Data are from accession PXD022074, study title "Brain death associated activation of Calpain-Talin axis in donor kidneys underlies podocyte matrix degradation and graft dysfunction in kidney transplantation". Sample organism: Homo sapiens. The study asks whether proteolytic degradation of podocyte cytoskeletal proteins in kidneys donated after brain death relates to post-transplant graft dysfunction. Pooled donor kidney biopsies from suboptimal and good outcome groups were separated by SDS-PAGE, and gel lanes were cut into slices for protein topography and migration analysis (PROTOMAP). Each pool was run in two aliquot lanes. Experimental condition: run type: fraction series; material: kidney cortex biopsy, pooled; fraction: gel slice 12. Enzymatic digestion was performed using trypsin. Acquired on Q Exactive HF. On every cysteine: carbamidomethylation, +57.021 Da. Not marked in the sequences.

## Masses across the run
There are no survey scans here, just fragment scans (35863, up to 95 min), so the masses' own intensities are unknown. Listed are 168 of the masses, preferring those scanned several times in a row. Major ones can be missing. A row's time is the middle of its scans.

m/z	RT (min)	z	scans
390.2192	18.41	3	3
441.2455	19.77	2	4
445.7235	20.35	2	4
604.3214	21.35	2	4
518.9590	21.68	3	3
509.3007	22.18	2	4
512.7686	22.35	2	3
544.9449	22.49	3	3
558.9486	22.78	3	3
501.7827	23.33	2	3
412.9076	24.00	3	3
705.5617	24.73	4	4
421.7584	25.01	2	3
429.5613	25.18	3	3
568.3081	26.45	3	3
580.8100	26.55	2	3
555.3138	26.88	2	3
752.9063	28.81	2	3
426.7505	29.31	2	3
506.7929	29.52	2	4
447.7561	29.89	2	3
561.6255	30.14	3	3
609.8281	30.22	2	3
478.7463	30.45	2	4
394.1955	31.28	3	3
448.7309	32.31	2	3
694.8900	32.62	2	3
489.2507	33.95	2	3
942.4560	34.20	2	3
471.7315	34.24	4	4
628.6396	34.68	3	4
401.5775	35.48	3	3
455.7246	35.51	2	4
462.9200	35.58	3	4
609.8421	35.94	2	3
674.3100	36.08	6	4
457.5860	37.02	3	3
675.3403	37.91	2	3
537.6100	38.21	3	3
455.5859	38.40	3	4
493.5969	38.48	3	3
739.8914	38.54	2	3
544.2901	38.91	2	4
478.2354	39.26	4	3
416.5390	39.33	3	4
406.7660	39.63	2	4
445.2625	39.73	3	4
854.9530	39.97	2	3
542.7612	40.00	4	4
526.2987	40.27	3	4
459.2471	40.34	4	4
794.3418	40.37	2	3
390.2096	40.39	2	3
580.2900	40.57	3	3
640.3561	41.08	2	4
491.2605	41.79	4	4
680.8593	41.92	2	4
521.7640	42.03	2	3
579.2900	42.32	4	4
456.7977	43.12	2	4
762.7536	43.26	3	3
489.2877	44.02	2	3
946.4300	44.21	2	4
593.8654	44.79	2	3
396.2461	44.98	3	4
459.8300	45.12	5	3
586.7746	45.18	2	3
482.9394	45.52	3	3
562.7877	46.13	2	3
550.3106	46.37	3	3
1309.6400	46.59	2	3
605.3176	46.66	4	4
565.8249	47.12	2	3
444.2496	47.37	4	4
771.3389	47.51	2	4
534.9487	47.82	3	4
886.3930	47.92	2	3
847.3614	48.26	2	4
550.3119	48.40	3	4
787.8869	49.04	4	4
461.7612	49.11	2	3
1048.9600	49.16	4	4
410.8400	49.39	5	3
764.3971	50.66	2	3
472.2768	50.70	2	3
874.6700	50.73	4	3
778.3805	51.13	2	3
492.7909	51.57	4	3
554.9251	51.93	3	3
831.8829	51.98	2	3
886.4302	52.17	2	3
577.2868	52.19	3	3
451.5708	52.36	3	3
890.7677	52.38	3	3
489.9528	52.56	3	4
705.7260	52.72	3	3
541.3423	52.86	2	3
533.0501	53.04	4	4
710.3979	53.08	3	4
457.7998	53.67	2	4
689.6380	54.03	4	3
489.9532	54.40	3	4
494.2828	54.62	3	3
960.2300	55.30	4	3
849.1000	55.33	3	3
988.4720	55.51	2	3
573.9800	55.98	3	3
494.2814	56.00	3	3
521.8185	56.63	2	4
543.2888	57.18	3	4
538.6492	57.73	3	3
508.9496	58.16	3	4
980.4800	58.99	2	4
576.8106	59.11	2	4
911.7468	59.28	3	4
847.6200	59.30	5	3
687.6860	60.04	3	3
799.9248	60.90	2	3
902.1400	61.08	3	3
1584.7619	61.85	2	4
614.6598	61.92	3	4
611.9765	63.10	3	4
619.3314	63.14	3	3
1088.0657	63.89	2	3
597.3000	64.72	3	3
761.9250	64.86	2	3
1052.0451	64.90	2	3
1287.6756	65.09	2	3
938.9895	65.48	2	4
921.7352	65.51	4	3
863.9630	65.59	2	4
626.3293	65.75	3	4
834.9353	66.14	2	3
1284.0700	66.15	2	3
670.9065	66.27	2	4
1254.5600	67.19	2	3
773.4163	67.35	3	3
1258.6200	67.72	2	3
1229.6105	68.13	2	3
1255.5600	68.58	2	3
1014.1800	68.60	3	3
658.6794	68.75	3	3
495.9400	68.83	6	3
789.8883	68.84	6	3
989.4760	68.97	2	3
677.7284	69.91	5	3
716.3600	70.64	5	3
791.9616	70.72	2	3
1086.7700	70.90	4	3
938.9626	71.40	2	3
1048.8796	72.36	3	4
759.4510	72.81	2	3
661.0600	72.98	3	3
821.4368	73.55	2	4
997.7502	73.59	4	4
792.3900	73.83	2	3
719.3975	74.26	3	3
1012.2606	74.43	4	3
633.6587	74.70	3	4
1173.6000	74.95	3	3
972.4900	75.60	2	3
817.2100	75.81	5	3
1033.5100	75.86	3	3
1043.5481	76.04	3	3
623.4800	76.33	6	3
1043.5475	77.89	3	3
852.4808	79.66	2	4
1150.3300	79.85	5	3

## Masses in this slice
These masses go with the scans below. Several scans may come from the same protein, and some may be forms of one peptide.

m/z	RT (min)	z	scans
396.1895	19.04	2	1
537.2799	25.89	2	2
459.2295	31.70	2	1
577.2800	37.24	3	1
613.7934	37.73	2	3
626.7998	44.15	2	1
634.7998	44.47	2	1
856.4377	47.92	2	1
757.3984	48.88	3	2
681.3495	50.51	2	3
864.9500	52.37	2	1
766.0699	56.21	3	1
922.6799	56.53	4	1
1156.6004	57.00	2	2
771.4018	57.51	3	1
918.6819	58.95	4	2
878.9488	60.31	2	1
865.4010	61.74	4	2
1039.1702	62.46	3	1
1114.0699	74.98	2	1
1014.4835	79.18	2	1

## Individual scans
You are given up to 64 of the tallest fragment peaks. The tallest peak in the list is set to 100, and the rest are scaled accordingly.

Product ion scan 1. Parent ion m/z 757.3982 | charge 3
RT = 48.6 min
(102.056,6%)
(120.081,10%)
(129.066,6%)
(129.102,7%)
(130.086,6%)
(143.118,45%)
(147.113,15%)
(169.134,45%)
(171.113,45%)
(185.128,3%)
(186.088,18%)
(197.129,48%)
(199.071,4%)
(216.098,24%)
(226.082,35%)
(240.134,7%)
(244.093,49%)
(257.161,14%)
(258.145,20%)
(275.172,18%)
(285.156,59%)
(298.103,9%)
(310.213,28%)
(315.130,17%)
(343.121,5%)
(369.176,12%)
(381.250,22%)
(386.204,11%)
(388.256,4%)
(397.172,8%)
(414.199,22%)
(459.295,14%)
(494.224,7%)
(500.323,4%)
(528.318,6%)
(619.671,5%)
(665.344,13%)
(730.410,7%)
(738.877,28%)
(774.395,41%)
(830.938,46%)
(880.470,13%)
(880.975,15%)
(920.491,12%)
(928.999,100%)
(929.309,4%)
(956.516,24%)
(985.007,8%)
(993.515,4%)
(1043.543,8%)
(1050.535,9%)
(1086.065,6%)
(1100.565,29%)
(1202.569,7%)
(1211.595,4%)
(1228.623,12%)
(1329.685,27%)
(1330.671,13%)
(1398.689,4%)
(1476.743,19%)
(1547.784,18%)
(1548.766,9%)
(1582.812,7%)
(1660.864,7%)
Possible peptides:
#1 VANEPVLAFTQGSPERDALQK, 0.99
Protein: Delta-1-pyrroline-5-carboxylate dehydrogenase, mitochondrial (ALDH4A1, P30038)
Peak assignments:
928.999  y17(2+)
285.156  b3
244.093  int NE
197.129  int PV
830.938  y15(2+)
143.118  a2
171.113  b2
169.134  int PV-CO
774.395  y14(2+)
226.082  int NE-H2O
1100.565  y10
310.213  int PVL
738.877  y13(2+)
1329.685  y12
216.098  int NE-CO
956.516  y8
414.199  b4
381.250  int PVLA
258.145  y2-NH3
1476.743  y13
1547.784  y14
275.172  y2
186.088  int AN
315.130  int ANE
880.975  y16(2+) iso1
147.113  y1
459.295  y4
257.161  a3
665.344  y12(2+)
880.470  y16(2+)
1228.623  y11
920.491  y17-NH3(2+)
386.204  a4
120.081  imm(F)
1050.535  y19(2+)
397.172  b4-NH3
1043.543  y9
985.007  y18-NH3(2+)
129.102  y1-H2O
494.224  b5-NH3
1660.864  y15
130.086  y1-NH3
528.318  int PVLAF
102.056  imm(E)
1086.065  y20(2+)
388.256  y3
993.515  y18(2+)
1211.595  y11-NH3
185.128  int LA

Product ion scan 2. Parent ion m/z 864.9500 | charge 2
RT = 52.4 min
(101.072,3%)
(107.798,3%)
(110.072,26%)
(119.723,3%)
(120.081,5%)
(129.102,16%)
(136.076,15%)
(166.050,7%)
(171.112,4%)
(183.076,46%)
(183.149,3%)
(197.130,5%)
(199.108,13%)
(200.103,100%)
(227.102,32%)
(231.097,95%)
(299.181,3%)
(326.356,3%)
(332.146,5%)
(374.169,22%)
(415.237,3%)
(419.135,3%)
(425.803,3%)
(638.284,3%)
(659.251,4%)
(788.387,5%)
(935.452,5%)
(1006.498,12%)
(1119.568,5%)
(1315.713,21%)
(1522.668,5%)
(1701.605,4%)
Possible peptides:
#1 VANEPVLAFTQGSPE[Methyl]R, 0.35
Protein: Delta-1-pyrroline-5-carboxylate dehydrogenase, mitochondrial (ALDH4A1, P30038), if the peptide is right
Peak assignments:
1315.713  y12
1006.498  y9
935.452  y8
1119.568  y10
788.387  y7
120.081  imm(F)
171.112  b2
101.072  imm(Q)
415.237  y3

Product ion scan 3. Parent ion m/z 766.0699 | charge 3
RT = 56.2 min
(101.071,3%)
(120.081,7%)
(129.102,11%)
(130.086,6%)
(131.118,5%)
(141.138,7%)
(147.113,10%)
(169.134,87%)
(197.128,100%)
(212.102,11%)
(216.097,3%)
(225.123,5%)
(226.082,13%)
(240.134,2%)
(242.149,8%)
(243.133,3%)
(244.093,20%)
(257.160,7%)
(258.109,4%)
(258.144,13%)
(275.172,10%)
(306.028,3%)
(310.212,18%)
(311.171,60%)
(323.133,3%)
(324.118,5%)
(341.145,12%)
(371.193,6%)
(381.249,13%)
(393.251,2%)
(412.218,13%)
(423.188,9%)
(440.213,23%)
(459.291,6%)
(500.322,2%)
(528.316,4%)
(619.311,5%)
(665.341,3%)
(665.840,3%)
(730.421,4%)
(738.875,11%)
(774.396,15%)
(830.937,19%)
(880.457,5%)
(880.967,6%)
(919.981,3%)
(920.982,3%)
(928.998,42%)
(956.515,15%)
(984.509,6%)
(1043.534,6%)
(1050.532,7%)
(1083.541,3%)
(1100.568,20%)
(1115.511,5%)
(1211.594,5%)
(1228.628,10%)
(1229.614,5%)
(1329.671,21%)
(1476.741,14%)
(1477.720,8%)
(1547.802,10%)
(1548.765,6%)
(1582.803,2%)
Compared with scan 1, the neutral mass is about 26.02 Da heavier. Shared peaks include that scan's y12, y12(2+), y13, y13(2+), y14(2+), y15(2+), y17(2+) and y19(2+). Shifted by that mass: scan 1's b2 to 197.128, b3 to 311.171, b4 to 440.213.
Possible peptides:
#1 [Delta:H(2)C(2)]-VANEPVLAFTQGSPERDALQK, 0.80
Protein: Delta-1-pyrroline-5-carboxylate dehydrogenase, mitochondrial (ALDH4A1, P30038), if the peptide is right
Peak assignments:
197.128  b2
169.134  a2
311.171  b3
928.998  y17(2+)
440.213  b4
1329.671  y12
244.093  int NE
1100.568  y10
830.937  y15(2+)
310.212  int PVL
774.396  y14(2+)
956.515  y8
1476.741  y13
412.218  a4
258.144  y2-NH3
226.082  int NE-H2O
381.249  int PVLA
341.145  int NEP
129.102  y1-H2O
738.875  y13(2+)
147.113  y1
1228.628  y11
275.172  y2
423.188  b4-NH3
242.149  int LQ
1050.532  y19(2+)
120.081  imm(F)
257.160  y2-H2O
1548.765  b15-H2O
984.509  y18-H2O(2+)
459.291  y4
130.086  y1-NH3
619.311  b6-NH3
1211.594  y11-NH3
528.316  int PVLAF
730.421  y6
665.840  y12(2+) iso1
919.981  y17-H2O(2+)
101.071  imm(Q)
323.133  int NEP-H2O
1083.541  y10-NH3
216.097  int NE-CO
665.341  y12(2+)

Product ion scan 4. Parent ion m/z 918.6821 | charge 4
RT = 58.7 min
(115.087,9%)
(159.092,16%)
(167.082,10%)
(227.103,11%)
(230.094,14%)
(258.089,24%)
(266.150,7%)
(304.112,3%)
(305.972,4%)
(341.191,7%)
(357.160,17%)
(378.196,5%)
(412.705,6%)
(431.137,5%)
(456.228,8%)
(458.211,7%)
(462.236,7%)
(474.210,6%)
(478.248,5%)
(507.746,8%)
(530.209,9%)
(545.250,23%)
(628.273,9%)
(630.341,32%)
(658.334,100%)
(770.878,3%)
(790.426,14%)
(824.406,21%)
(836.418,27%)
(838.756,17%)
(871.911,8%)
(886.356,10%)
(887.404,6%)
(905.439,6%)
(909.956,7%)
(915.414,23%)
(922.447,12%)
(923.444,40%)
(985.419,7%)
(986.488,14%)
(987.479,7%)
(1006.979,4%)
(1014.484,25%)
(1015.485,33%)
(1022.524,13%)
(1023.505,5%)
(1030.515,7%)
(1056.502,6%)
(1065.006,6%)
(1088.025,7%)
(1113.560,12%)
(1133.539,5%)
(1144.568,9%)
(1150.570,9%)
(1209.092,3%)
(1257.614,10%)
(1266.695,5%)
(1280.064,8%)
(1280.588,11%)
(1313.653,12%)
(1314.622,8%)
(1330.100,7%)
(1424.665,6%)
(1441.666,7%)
Possible peptides:
#1 GRMEAIPCVVGDEEVWTSDVQYQVSPFNHGHK, 0.99
Protein: Delta-1-pyrroline-5-carboxylate dehydrogenase, mitochondrial (ALDH4A1, P30038)
Peak assignments:
658.334  b6
923.444  y8
1015.485  y17(2+)
630.341  a6
836.418  y7
1014.484  b9
258.089  int PC
545.250  b5
915.414  b8
357.160  int PCV
159.092  imm(W)
230.094  int PC-CO
986.488  a9
1022.524  y9
1113.560  b10
922.447  y16(2+)
1313.653  y11
1150.570  y10
628.273  int PCVVGD
456.228  int PCVV
871.911  y15(2+)
1280.064  y22(2+)
507.746  b9(2+)
462.236  y8(2+)
341.191  y3
458.211  b8(2+)
1065.006  y18(2+)
474.210  b4
1424.665  y12-NH3
1056.502  y18-NH3(2+)
905.439  y8-H2O
378.196  b7(2+)
478.248  y4
1133.539  y10-NH3
431.137  int GDEE
1006.979  y17-NH3(2+)
304.112  int TSD
770.878  y13(2+)

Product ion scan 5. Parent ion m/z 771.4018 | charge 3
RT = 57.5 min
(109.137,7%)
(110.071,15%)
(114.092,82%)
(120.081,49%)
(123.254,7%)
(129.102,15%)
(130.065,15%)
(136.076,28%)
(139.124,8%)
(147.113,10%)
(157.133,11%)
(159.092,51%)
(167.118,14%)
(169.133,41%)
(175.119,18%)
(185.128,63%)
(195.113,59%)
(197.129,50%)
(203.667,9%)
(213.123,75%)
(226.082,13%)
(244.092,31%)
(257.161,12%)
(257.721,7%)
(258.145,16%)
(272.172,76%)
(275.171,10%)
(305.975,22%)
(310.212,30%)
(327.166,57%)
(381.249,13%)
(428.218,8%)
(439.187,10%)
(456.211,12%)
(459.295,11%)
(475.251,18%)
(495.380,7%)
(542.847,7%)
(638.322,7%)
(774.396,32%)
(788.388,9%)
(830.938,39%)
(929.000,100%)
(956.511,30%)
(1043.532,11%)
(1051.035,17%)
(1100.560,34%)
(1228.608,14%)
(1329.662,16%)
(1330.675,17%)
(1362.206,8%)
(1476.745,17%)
Compared with scan 1, the neutral mass is about 42.01 Da heavier. The peaks in common include scan 1's y9, y10, y11, y12, y13, y14(2+), y15(2+) and y17(2+). Shifted by that mass: scan 1's b2 to 213.123, b3 to 327.166, b4 to 456.211.
Possible peptides:
#1 [Acetyl]-VANEPVLAFTQGSPERDALQK, 0.80
Protein: Delta-1-pyrroline-5-carboxylate dehydrogenase, mitochondrial (ALDH4A1, P30038), if the peptide is right
Peak assignments:
929.000  y17(2+)
114.092  a1
213.123  b2
185.128  a2
195.113  b2-H2O
327.166  b3
197.129  int PV
120.081  imm(F)
169.133  int PV-CO
830.938  y15(2+)
1100.560  y10
774.396  y14(2+)
244.092  int NE
956.511  y8
310.212  int PVL
1330.675  y12 iso1
1476.745  y13
258.145  y2-NH3
1329.662  y12
129.102  y1-H2O
1228.608  y11
381.249  int PVLA
226.082  int NE-H2O
456.211  b4
257.161  y2-H2O
459.295  y4
1043.532  y9
439.187  b4-NH3
275.171  y2
147.113  y1

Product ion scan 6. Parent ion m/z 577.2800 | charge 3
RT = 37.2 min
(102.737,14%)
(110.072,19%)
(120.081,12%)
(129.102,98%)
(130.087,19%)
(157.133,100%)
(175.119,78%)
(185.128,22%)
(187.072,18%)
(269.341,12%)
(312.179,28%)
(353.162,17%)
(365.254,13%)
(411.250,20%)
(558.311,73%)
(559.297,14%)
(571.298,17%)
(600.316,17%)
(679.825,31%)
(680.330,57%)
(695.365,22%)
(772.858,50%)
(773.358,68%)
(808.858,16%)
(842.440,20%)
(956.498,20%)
Possible peptides:
#1 LAGECGGKNFHFVHR picked at isotope +1, 0.30
Protein: Delta-1-pyrroline-5-carboxylate dehydrogenase, mitochondrial (ALDH4A1, P30038), if the peptide is right
Peak assignments:
157.133  a2
175.119  y1
558.311  y4
773.358  b8
680.330  y11(2+) iso1
772.858  y13(2+)
679.825  y11(2+)
312.179  y2
185.128  b2
695.365  y5
411.250  y3
842.440  y6
956.498  y7
110.072  imm(H)
187.072  int GE
571.298  y9(2+)
120.081  imm(F)

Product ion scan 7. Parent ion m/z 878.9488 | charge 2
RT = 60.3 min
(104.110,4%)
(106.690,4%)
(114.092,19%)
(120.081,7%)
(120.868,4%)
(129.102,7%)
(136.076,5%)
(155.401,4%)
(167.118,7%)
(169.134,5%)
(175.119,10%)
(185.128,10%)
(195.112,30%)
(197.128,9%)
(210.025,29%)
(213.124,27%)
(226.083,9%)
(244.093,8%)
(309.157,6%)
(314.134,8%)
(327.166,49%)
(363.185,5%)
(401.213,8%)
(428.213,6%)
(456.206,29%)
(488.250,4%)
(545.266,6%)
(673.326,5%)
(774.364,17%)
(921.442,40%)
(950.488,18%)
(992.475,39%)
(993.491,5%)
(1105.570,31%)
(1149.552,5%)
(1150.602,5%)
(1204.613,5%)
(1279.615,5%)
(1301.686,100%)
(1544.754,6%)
Possible peptides:
#1 [Acetyl]-VANEPVLAFTQGSPER, 0.85
Protein: Delta-1-pyrroline-5-carboxylate dehydrogenase, mitochondrial (ALDH4A1, P30038)
Peak assignments:
1301.686  y12
327.166  b3
921.442  y8
992.475  y9
1105.570  y10
195.112  b2-H2O
456.206  b4
213.124  b2
114.092  a1
774.364  y7
175.119  y1
185.128  a2
197.128  int PV
226.083  int NE-H2O
244.093  int NE
401.213  y3
314.134  int SPE
120.081  imm(F)
1544.754  y14
428.213  a4
545.266  y5
309.157  b3-H2O
1204.613  y11
673.326  y6
169.134  int PV-CO
488.250  y4

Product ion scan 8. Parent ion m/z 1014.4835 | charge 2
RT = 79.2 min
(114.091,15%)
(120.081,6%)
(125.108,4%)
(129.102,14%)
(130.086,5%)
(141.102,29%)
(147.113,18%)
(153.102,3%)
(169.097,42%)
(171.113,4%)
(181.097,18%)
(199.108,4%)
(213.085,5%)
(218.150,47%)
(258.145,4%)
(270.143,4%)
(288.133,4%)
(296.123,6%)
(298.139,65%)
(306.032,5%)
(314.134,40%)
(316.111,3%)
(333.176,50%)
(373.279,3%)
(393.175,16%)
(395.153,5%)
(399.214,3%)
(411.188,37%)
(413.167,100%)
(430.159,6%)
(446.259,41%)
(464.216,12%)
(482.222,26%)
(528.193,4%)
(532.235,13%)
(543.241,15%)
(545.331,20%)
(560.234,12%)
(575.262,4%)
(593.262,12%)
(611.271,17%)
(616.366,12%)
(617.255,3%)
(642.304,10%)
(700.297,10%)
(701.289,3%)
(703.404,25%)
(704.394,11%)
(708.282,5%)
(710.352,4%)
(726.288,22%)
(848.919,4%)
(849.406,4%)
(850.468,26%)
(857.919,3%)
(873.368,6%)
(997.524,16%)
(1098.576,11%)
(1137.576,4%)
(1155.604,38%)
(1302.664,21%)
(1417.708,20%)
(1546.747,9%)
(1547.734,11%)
Possible peptides:
#1 [Acetyl]-VGDPAEDFGTFFSAVIDAK, 0.85
Protein: Delta-1-pyrroline-5-carboxylate dehydrogenase, mitochondrial (ALDH4A1, P30038)
Peak assignments:
413.167  int DPAE
298.139  int PAE
333.176  y3
218.150  y2
169.097  int PA
446.259  y4
314.134  b3
1155.604  y11
411.188  b4
141.102  int PA-CO
482.222  b5
850.468  y8
703.404  y7
726.288  b7
1302.664  y12
1417.708  y13
545.331  y5
147.113  y1
181.097  b2-H2O
611.271  b6
997.524  y9
393.175  b4-H2O
114.091  a1
129.102  y1-H2O
593.262  b6-H2O
464.216  b5-H2O
560.234  int PAEDF
616.366  y6
1098.576  y10
1546.747  y14
120.081  imm(F)
873.368  b8
296.123  b3-H2O
213.085  int DP
708.282  b7-H2O
130.086  y1-NH3
171.113  a2
848.919  y16-H2O(2+)
199.108  b2
1137.576  y11-H2O
849.406  y16-NH3(2+)
258.145  int SAV
617.255  int PAEDFG
857.919  y16(2+)
316.111  int AED

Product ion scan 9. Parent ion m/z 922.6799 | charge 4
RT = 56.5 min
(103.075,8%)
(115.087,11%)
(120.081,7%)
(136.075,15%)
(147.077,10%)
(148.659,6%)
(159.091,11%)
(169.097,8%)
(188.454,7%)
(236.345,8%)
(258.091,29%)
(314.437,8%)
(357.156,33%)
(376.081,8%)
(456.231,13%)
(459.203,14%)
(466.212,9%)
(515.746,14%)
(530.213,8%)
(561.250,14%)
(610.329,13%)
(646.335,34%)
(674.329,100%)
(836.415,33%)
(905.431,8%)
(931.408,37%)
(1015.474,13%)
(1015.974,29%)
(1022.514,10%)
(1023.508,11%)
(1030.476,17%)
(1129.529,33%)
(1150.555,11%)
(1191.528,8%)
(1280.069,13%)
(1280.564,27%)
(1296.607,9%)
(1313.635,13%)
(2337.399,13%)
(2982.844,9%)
Compared with scan 4, the neutral mass is about 15.99 Da heavier. Recurring here: scan 4's y7, y9, y10, y11, y17(2+) and y22(2+). Moved by the same mass, divided by the ion's charge: that scan's b5 to 561.250, b6 to 674.329, b8 to 931.408, b8(2+) to 466.212, b9 to 1030.476.
Possible peptides:
#1 GRM[Oxidation]EAIPCVVGDEEVWTSDVQYQVSPFNHGHK, 0.90
Protein: Delta-1-pyrroline-5-carboxylate dehydrogenase, mitochondrial (ALDH4A1, P30038)
Peak assignments:
674.329  b6
931.408  b8
646.335  a6
357.156  int PCV
1129.529  b10
836.415  y7
1015.974  y17(2+) iso1
258.091  int PC
1280.564  y22(2+) iso1
1030.476  b9
136.075  imm(Y)
561.250  b5
515.746  b9(2+)
1313.635  y11
1280.069  y22(2+)
1015.474  y17(2+)
610.329  b6-CH4SO
1150.555  y10
159.091  imm(W)
1023.508  y9 iso1
1022.514  y9
466.212  b8(2+)
1296.607  y11-NH3
905.431  y8-H2O
120.081  imm(F)

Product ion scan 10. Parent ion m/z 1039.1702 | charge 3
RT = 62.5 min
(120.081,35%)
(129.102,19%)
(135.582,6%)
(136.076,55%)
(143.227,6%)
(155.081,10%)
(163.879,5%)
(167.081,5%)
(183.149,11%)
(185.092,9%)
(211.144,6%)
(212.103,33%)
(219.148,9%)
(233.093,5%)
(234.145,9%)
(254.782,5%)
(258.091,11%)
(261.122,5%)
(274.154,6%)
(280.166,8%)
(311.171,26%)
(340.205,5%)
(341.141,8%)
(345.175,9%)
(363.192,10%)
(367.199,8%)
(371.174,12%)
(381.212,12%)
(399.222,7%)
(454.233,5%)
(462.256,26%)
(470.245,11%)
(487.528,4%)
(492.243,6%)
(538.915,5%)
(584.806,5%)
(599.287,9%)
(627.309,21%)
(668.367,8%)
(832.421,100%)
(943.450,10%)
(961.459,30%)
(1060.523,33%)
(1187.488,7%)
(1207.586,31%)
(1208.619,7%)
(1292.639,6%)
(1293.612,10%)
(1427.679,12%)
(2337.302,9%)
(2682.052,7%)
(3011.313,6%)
Possible peptides:
#1 SSPSLTILAGGKCDDSVGYFVEPCIVESK, 0.90
Protein: Delta-1-pyrroline-5-carboxylate dehydrogenase, mitochondrial (ALDH4A1, P30038)
Peak assignments:
832.421  y7
136.076  imm(Y)
120.081  imm(F)
1060.523  y9
1207.586  y10
961.459  y8
462.256  y4
129.102  y1-H2O
371.174  int PCI
1427.679  y12
470.245  int PCIV
258.091  int PC
943.450  y8-H2O
363.192  y3
599.287  int PCIVE
185.092  int SP
345.175  y3-H2O
234.145  y2
341.141  b4-H2O
668.367  b7-H2O
399.222  int PSLT
167.081  int SP-H2O
454.233  b5-H2O

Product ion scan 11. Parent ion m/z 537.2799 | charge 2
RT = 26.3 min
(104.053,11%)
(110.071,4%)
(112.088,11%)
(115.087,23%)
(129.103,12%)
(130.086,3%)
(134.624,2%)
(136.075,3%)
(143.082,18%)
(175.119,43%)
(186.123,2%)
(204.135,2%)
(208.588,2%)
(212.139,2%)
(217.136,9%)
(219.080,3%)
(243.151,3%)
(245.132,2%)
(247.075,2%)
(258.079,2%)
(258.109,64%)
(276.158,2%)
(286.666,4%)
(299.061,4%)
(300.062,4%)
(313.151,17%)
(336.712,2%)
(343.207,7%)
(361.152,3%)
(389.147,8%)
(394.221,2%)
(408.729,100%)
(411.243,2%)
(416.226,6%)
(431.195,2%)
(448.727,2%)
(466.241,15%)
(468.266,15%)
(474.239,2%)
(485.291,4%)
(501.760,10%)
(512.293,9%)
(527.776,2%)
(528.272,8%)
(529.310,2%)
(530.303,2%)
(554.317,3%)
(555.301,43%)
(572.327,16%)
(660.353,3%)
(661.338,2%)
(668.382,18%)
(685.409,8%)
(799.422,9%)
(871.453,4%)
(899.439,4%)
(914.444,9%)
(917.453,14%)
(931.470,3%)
Possible peptides:
#1 AADMLSGPRR, 0.99
Protein: Delta-1-pyrroline-5-carboxylate dehydrogenase, mitochondrial (ALDH4A1, P30038)
Peak assignments:
408.729  y7(2+)
258.109  b3
555.301  y5-NH3
175.119  y1
115.087  a2
668.382  y6-NH3
143.082  b2
572.327  y5
468.266  y4-NH3
466.241  y8(2+)
112.088  imm(R-NH3)
104.053  imm(M)
501.760  y9(2+)
799.422  y7-NH3
914.444  y8-NH3
217.136  int ML-CO
389.147  b4
528.272  p-H2O(2+)
685.409  y6
343.207  y6(2+)
899.439  b9
286.666  y5(2+)
485.291  y4
361.152  a4
931.470  y8
554.317  y5-H2O
219.080  int DM-CO
247.075  int DM
431.195  int ADML
245.132  int ML
411.243  y3-NH3

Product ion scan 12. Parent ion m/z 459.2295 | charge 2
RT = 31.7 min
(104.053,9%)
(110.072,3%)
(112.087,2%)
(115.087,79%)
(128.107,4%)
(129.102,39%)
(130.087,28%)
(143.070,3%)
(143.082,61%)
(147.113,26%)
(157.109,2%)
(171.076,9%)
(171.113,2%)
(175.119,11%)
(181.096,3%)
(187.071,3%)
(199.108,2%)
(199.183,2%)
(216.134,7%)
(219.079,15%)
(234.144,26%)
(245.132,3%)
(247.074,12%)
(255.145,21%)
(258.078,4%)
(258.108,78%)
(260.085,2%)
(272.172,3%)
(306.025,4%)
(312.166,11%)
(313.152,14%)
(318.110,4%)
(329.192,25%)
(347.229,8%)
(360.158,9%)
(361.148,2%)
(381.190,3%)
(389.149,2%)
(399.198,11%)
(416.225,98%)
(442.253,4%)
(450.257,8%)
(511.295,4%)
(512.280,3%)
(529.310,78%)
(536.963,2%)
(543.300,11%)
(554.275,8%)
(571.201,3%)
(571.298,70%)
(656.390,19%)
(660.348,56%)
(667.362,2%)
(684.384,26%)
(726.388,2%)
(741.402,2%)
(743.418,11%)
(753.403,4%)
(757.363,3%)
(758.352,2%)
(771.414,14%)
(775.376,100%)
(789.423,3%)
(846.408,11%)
Against scan 11, this peptide measures about 156.10 Da lighter. Recurring here: scan 11's b2, b3, b4 and y1. Moved by the same mass: that scan's y4 to 329.192 (y3 here), y5 to 416.225 (y4 here), y6 to 529.310 (y5 here), y8 to 775.376 (y7 here).
Possible peptides:
#1 AADMLSGPR, 0.99
Protein: Delta-1-pyrroline-5-carboxylate dehydrogenase, mitochondrial (ALDH4A1, P30038)
Peak assignments:
775.376  y7
416.225  y4
115.087  a2
529.310  y5
258.108  b3
143.082  b2
660.348  y6
329.192  y3
255.145  y2-NH3
219.079  int DM-CO
247.074  int DM
399.198  y4-NH3
312.166  y3-NH3
175.119  y1
846.408  y8
104.053  imm(M)
360.158  int DML
318.110  int ADM
511.295  y5-H2O
512.280  y5-NH3
757.363  y7-H2O
272.172  y2
245.132  int ML
187.071  int AD
389.149  b4
758.352  y7-NH3
157.109  y1-H2O
112.087  imm(R-NH3)
Likely also present: RVWELSK, 2+, precursor 459.26. Ions: y1 147.113, y2 234.144, y3 347.229, b3 442.253, b4 571.298, b5 684.384, b6 771.414

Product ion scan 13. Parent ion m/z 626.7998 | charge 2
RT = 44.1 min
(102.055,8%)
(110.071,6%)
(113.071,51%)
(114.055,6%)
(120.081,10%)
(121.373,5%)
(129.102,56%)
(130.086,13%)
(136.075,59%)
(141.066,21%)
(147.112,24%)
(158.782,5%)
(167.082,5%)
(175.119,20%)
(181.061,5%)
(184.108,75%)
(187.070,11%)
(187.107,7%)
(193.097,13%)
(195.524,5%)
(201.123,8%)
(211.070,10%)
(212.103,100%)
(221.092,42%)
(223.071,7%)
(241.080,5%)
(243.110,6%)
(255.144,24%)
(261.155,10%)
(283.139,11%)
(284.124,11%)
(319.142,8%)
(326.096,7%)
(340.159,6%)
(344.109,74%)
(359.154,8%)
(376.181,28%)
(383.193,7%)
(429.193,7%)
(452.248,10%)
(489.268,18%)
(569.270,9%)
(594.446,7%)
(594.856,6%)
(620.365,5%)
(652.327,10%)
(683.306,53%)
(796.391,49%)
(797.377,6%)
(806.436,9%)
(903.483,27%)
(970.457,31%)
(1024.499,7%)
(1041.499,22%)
Possible peptides:
#1 [Delta:H(2)C(2)]-NAAGNFYINDK, 0.90
Protein: Delta-1-pyrroline-5-carboxylate dehydrogenase, mitochondrial (ALDH4A1, P30038)
Peak assignments:
212.103  b2
184.108  a2
136.075  imm(Y)
129.102  y1-H2O
113.071  a1
970.457  y8
376.181  y3
255.144  a3
147.112  y1
1041.499  y9
141.066  b1
489.268  y4
130.086  y1-NH3
283.139  b3
120.081  imm(F)
652.327  y5
359.154  y3-NH3
319.142  int GNF
243.110  int AGN
340.159  b4

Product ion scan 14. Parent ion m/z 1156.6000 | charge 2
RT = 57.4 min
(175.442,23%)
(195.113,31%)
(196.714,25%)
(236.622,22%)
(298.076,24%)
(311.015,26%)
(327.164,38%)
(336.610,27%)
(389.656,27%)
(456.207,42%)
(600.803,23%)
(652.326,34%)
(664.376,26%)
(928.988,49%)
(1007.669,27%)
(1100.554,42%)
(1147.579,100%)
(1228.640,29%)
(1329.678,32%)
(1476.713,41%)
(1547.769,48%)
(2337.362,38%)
Possible peptides:
#1 [Acetyl]-VANEPVLAFTQGSPERDALQK, 0.40
Protein: Delta-1-pyrroline-5-carboxylate dehydrogenase, mitochondrial (ALDH4A1, P30038), if the peptide is right
Peak assignments:
1147.579  p-H2O(2+)
928.988  y17(2+)
1547.769  y14
456.207  b4
1100.554  y10
1476.713  y13
327.164  b3
652.326  b6
1329.678  y12
195.113  b2-H2O
1228.640  y11

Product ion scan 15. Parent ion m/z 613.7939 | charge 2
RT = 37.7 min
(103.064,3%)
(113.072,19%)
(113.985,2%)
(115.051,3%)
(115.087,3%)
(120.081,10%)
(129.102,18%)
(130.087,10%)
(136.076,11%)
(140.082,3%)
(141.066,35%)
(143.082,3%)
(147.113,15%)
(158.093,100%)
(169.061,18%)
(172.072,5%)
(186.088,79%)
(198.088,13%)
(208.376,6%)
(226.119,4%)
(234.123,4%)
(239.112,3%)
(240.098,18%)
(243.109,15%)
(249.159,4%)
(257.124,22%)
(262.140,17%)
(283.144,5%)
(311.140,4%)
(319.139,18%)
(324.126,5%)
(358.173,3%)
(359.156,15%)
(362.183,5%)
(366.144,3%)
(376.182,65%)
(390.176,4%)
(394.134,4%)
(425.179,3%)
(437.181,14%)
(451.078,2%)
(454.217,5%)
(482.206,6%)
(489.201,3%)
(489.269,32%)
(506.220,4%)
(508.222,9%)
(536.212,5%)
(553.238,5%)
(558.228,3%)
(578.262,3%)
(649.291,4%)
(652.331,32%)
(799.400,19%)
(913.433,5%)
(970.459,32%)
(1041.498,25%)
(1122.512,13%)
Compared with scan 13, the neutral mass is about 26.01 Da lighter. Recurring here: scan 13's y1, y3, y4, y5, y8 and y9. Moved by the same mass: scan 13's b2 to 186.088, b3 to 257.124.
Possible peptides:
#1 NAAGNFYINDK, 0.99
Protein: Delta-1-pyrroline-5-carboxylate dehydrogenase, mitochondrial (ALDH4A1, P30038)
Peak assignments:
158.093  a2
186.088  b2
376.182  y3
652.331  y5
489.269  y4
970.459  y8
1041.498  y9
257.124  b3
799.400  y6
129.102  y1-H2O
169.061  b2-NH3
319.139  int GNF
240.098  b3-NH3
262.140  y2
243.109  int AGN
359.156  y3-NH3
147.113  y1
136.076  imm(Y)
120.081  imm(F)
130.087  y1-NH3
482.206  int GNFY
172.072  int GN
913.433  y7
283.144  int FY-CO
311.140  int FY
390.176  int AGNF
425.179  int NFY
358.173  y3-H2O
115.087  int AA-CO
239.112  b3-H2O
558.228  b6-NH3
143.082  int AA

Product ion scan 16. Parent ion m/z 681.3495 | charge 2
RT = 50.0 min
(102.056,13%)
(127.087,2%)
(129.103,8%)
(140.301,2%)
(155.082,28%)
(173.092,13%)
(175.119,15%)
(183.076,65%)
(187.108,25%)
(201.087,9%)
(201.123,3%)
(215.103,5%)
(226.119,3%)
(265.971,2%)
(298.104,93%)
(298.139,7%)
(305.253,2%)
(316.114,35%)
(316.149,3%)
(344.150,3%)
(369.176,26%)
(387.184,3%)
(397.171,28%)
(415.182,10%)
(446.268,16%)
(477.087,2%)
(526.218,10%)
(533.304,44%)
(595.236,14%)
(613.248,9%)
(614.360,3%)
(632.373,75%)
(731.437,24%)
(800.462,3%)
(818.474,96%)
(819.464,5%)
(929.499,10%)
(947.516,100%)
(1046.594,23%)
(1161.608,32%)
Possible peptides:
#1 [Acetyl]-SADVESVVSGTLR, 0.80
Protein: Delta-1-pyrroline-5-carboxylate dehydrogenase, mitochondrial (ALDH4A1, P30038), if the peptide is right
Peak assignments:
947.516  y9
818.474  y8
298.104  b3-H2O
632.373  y6
183.076  b2-H2O
533.304  y5
316.114  b3
1161.608  y11
397.171  b4-H2O
187.108  int SV
731.437  y7
1046.594  y10
446.268  y4
175.119  y1
173.092  a2
102.056  a1
415.182  b4
526.218  b5-H2O
929.499  y9-H2O
201.087  b2
613.248  b6-H2O
298.139  int VES-H2O
215.103  int DV
316.149  int VES
614.360  y6-H2O
387.184  a4
800.462  y8-H2O

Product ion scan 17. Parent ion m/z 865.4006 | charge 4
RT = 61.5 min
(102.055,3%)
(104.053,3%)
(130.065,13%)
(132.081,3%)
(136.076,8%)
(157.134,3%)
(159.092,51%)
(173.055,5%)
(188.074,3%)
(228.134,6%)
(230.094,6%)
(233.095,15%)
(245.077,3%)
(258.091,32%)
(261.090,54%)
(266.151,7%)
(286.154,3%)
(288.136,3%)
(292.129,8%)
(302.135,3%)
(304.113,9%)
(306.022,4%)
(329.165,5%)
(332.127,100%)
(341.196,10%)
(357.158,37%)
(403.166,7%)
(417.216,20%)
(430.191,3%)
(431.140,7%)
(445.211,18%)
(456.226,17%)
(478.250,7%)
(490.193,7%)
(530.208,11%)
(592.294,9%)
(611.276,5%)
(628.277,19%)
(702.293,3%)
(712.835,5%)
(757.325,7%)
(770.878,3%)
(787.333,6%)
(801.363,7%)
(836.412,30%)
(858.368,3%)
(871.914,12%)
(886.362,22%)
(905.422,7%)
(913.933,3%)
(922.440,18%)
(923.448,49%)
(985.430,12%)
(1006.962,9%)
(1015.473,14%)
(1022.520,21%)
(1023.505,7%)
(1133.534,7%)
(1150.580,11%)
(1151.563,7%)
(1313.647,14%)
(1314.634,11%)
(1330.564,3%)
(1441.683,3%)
Relative to scan 4, this peptide measures about 213.13 Da lighter. Shared peaks include scan 4's y8, y9, y10, y11, y13(2+), y15(2+), y16(2+) and y17(2+). Moved by the same mass: that scan's b4 to 261.090 (b2 here), b5 to 332.127 (b3 here), b6 to 445.211 (b4 here), b8 to 702.293 (b6 here), b9 to 801.363 (b7 here).
Possible peptides:
#1 MEAIPCVVGDEEVWTSDVQYQVSPFNHGHK, 0.99
Protein: Delta-1-pyrroline-5-carboxylate dehydrogenase, mitochondrial (ALDH4A1, P30038)
Peak assignments:
332.127  b3
261.090  b2
159.092  imm(W)
923.448  y8
357.158  int PCV
258.091  int PC
836.412  y7
1022.520  y9
417.216  a4
628.277  int PCVVGD
445.211  b4
922.440  y16(2+)
456.226  int PCVV
233.095  a2
1015.473  y17(2+)
1313.647  y11
871.914  y15(2+)
1150.580  y10
341.196  y3
1006.962  y17-NH3(2+)
304.113  int TSD
592.294  y5
292.129  int QY
136.076  imm(Y)
478.250  y4
431.140  int GDEE
1133.534  y10-NH3
801.363  b7
490.193  int WTSD
230.094  int PC-CO
228.134  int VQ
712.835  y12-NH3(2+)
173.055  int GD
102.055  imm(E)
430.191  int SDVQ
1441.683  y12
302.135  int SDV
913.933  y16-NH3(2+)
288.136  y5-NH3(2+)
770.878  y13(2+)
1330.564  b12
702.293  b6
245.077  int DE
286.154  int VW
104.053  imm(M)

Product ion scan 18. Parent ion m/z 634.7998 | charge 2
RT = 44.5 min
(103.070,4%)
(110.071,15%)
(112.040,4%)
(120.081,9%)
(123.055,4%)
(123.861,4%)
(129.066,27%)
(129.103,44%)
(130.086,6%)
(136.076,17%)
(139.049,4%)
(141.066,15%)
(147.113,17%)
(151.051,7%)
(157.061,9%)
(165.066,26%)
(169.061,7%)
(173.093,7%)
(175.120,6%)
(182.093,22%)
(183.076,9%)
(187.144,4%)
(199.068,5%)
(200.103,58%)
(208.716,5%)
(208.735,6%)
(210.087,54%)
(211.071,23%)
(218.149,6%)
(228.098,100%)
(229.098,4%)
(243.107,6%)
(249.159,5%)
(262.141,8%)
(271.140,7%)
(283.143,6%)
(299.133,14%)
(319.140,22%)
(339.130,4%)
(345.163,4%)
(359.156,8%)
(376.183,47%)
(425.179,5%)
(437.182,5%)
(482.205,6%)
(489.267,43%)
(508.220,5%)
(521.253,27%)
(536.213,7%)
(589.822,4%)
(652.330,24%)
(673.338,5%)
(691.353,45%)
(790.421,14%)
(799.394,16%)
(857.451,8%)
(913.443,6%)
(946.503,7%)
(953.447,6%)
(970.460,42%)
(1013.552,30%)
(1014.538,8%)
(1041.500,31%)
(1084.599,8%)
Relative to scan 15, the neutral mass is about 42.01 Da heavier. The peaks in common include that scan's y2, y3, y4, y5, y6, y7, y8 and y9. Moved by the same mass: that scan's b2 to 228.098, b3 to 299.133.
Possible peptides:
#1 [Acetyl]-NAAGNFYINDK, 0.75
Protein: Delta-1-pyrroline-5-carboxylate dehydrogenase, mitochondrial (ALDH4A1, P30038), if the peptide is right
Peak assignments:
228.098  b2
200.103  a2
210.087  b2-H2O
376.183  y3
129.103  y1-H2O
489.267  y4
970.460  y8
1041.500  y9
521.253  y9(2+)
129.066  a1
652.330  y5
211.071  b2-NH3
319.140  int GNF
136.076  imm(Y)
147.113  y1
799.394  y6
299.133  b3
157.061  b1
120.081  imm(F)
262.141  y2
359.156  y3-NH3
271.140  a3
913.443  y7
482.205  int GNFY
130.086  y1-NH3
243.107  int AGN
425.179  int NFY
339.130  b4-NH3

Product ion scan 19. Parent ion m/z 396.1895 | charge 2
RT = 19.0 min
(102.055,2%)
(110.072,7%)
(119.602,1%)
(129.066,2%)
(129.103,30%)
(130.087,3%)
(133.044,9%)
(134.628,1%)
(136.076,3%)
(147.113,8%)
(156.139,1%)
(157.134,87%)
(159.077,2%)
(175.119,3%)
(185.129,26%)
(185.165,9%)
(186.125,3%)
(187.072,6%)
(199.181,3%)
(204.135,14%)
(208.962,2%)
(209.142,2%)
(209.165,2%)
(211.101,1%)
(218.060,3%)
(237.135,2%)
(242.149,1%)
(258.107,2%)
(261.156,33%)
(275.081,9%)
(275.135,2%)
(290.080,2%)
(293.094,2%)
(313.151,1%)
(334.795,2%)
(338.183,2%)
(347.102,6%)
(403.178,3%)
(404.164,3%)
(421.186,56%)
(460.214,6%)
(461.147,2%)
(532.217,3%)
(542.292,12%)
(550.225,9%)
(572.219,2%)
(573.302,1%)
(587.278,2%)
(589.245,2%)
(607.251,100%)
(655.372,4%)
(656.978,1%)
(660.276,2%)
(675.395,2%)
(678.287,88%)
Possible peptides:
#1 LAGECGGK, 0.99
Protein: Delta-1-pyrroline-5-carboxylate dehydrogenase, mitochondrial (ALDH4A1, P30038)
Peak assignments:
607.251  y6
678.287  y7
157.134  a2
421.186  y4
261.156  y3
129.103  y1-H2O
185.129  b2
204.135  y2
133.044  imm(C(cam))
275.081  int CGG
550.225  y5
147.113  y1
347.102  int GEC
187.072  int GE
186.125  y2-H2O
404.164  y4-NH3
532.217  y5-H2O
130.087  y1-NH3
403.178  y4-H2O
218.060  int CG
129.066  int AG
290.080  int EC
159.077  int GE-CO
660.276  y7-H2O
258.107  int AGE
589.245  y6-H2O
102.055  imm(E)
242.149  b3

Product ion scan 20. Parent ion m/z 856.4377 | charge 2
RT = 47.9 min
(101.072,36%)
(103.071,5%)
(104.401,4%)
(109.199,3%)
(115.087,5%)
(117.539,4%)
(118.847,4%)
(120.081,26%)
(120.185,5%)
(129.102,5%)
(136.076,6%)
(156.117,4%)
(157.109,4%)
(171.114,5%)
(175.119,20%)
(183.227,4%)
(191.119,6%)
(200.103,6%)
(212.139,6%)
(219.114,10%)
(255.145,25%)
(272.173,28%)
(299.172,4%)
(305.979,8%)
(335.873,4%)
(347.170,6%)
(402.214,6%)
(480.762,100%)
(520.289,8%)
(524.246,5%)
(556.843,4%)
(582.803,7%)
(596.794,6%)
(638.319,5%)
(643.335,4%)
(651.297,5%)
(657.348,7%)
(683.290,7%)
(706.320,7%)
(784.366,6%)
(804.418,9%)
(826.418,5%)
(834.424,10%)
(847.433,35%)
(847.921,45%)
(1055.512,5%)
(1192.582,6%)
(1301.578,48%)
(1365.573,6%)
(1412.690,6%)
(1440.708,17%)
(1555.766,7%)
Possible peptides:
#1 [Gln->pyro-Glu]-QVAQNLDRFHTFPR, 0.99
Protein: Delta-1-pyrroline-5-carboxylate dehydrogenase, mitochondrial (ALDH4A1, P30038)
Peak assignments:
480.762  y7(2+)
847.921  p-NH3(2+)
101.072  imm(Q)
847.433  p-H2O(2+)
272.173  y2
120.081  imm(F)
255.145  y2-NH3
175.119  y1
1440.708  b12
804.418  y6
520.289  y4
657.348  y5
1192.582  b10
200.103  int AQ
402.214  y3-NH3
596.794  b10(2+)
1412.690  y11-H2O
638.319  b11-H2O(2+)
524.246  b5
171.114  int VA
1055.512  b9
157.109  y1-H2O
643.335  y10-NH3(2+)
299.172  int VAQ

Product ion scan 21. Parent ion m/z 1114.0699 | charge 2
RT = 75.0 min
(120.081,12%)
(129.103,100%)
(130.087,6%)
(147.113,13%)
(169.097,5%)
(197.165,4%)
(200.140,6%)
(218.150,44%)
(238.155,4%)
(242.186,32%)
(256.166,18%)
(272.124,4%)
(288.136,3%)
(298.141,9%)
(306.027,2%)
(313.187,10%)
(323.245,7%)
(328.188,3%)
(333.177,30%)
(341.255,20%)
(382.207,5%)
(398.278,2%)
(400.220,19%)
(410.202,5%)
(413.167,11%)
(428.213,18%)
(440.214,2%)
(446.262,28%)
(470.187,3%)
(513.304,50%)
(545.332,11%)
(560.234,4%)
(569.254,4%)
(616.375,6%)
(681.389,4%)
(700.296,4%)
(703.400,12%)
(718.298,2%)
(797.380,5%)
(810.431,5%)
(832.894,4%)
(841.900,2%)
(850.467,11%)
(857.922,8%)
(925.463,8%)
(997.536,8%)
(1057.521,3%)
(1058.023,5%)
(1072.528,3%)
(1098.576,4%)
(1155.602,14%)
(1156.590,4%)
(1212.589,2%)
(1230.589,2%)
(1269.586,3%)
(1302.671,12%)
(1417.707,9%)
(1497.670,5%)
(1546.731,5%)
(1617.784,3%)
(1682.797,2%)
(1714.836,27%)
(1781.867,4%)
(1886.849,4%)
Relative to scan 8, the neutral mass is about 199.17 Da heavier. Shared peaks include scan 8's y8, y9, y10, y11, y12, y13, y14 and y16(2+). Moved by the same mass: that scan's b2 to 398.278 (b4 here), b3 to 513.304 (b5 here), b5 to 681.389 (b7 here), b6 to 810.431 (b8 here), b7 to 925.463 (b9 here).
Possible peptides:
#1 IKVGDPAEDFGTFFSAVIDAK, 0.99
Protein: Delta-1-pyrroline-5-carboxylate dehydrogenase, mitochondrial (ALDH4A1, P30038)
Peak assignments:
129.103  y1-H2O
513.304  b5
218.150  y2
242.186  b2
333.177  y3
446.262  y4
1714.836  y16
341.255  b3
400.220  int KVGD
1155.602  y11
147.113  y1
120.081  imm(F)
703.400  y7
1302.671  y12
545.332  y5
413.167  int DPAE
850.467  y8
1417.707  y13
298.141  int PAE
925.463  b9
997.536  y9
857.922  y16(2+)
323.245  b3-H2O
200.140  y2-H2O
616.375  y6
130.087  y1-NH3
797.380  b15-H2O(2+)
169.097  int PA
810.431  b8
1058.023  y20(2+) iso1
1546.731  y14
1098.576  y10
272.124  int VGD
1781.867  b17
560.234  int PAEDF
681.389  b7
832.894  b16-H2O(2+)
1617.784  y15
1072.528  b10
1057.521  y20(2+)
328.188  int VID
841.900  b16(2+)
398.278  b4
1682.797  b16
1230.589  b12
1212.589  b12-H2O

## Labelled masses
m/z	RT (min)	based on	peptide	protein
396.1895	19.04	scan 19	LAGECGGK	ALDH4A1
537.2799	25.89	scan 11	AADMLSGPRR	ALDH4A1
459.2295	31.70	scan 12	AADMLSGPR	ALDH4A1
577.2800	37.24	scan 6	LAGECGGKNFHFVHR picked at isotope +1 (only a guess)	ALDH4A1, if the peptide is right
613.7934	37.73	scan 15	NAAGNFYINDK	ALDH4A1
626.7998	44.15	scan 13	[Delta:H(2)C(2)]-NAAGNFYINDK	ALDH4A1
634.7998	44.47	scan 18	[Acetyl]-NAAGNFYINDK (uncertain)	ALDH4A1, if the peptide is right
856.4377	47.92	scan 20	[Gln->pyro-Glu]-QVAQNLDRFHTFPR	ALDH4A1
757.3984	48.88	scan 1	VANEPVLAFTQGSPERDALQK	ALDH4A1
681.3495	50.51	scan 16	[Acetyl]-SADVESVVSGTLR (uncertain)	ALDH4A1, if the peptide is right
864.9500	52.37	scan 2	VANEPVLAFTQGSPE[Methyl]R (only a guess)	ALDH4A1, if the peptide is right
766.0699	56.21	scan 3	[Delta:H(2)C(2)]-VANEPVLAFTQGSPERDALQK (uncertain)	ALDH4A1, if the peptide is right
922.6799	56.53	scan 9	GRM[Oxidation]EAIPCVVGDEEVWTSDVQYQVSPFNHGHK	ALDH4A1
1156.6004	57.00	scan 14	[Acetyl]-VANEPVLAFTQGSPERDALQK (only a guess)	ALDH4A1, if the peptide is right
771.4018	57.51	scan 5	[Acetyl]-VANEPVLAFTQGSPERDALQK (uncertain)	ALDH4A1, if the peptide is right
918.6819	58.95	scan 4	GRMEAIPCVVGDEEVWTSDVQYQVSPFNHGHK	ALDH4A1
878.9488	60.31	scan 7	[Acetyl]-VANEPVLAFTQGSPER	ALDH4A1
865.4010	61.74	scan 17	MEAIPCVVGDEEVWTSDVQYQVSPFNHGHK	ALDH4A1
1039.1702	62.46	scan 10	SSPSLTILAGGKCDDSVGYFVEPCIVESK	ALDH4A1
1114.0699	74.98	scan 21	IKVGDPAEDFGTFFSAVIDAK	ALDH4A1
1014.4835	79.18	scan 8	[Acetyl]-VGDPAEDFGTFFSAVIDAK	ALDH4A1

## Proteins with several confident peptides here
- Scans 1, 4, 7, 8, 9, 10, 11, 12, 13, 15, 17, 19, 20 and 21: 12 peptides of Delta-1-pyrroline-5-carboxylate dehydrogenase, mitochondrial (ALDH4A1, P30038). These scans cover residues 32-52, 59-90, 131-140, 297-318, 375-395, 409-437 and 499-509 of its 563 residues. Scans 2, 3, 5, 6, 14, 16 and 18 may belong here too.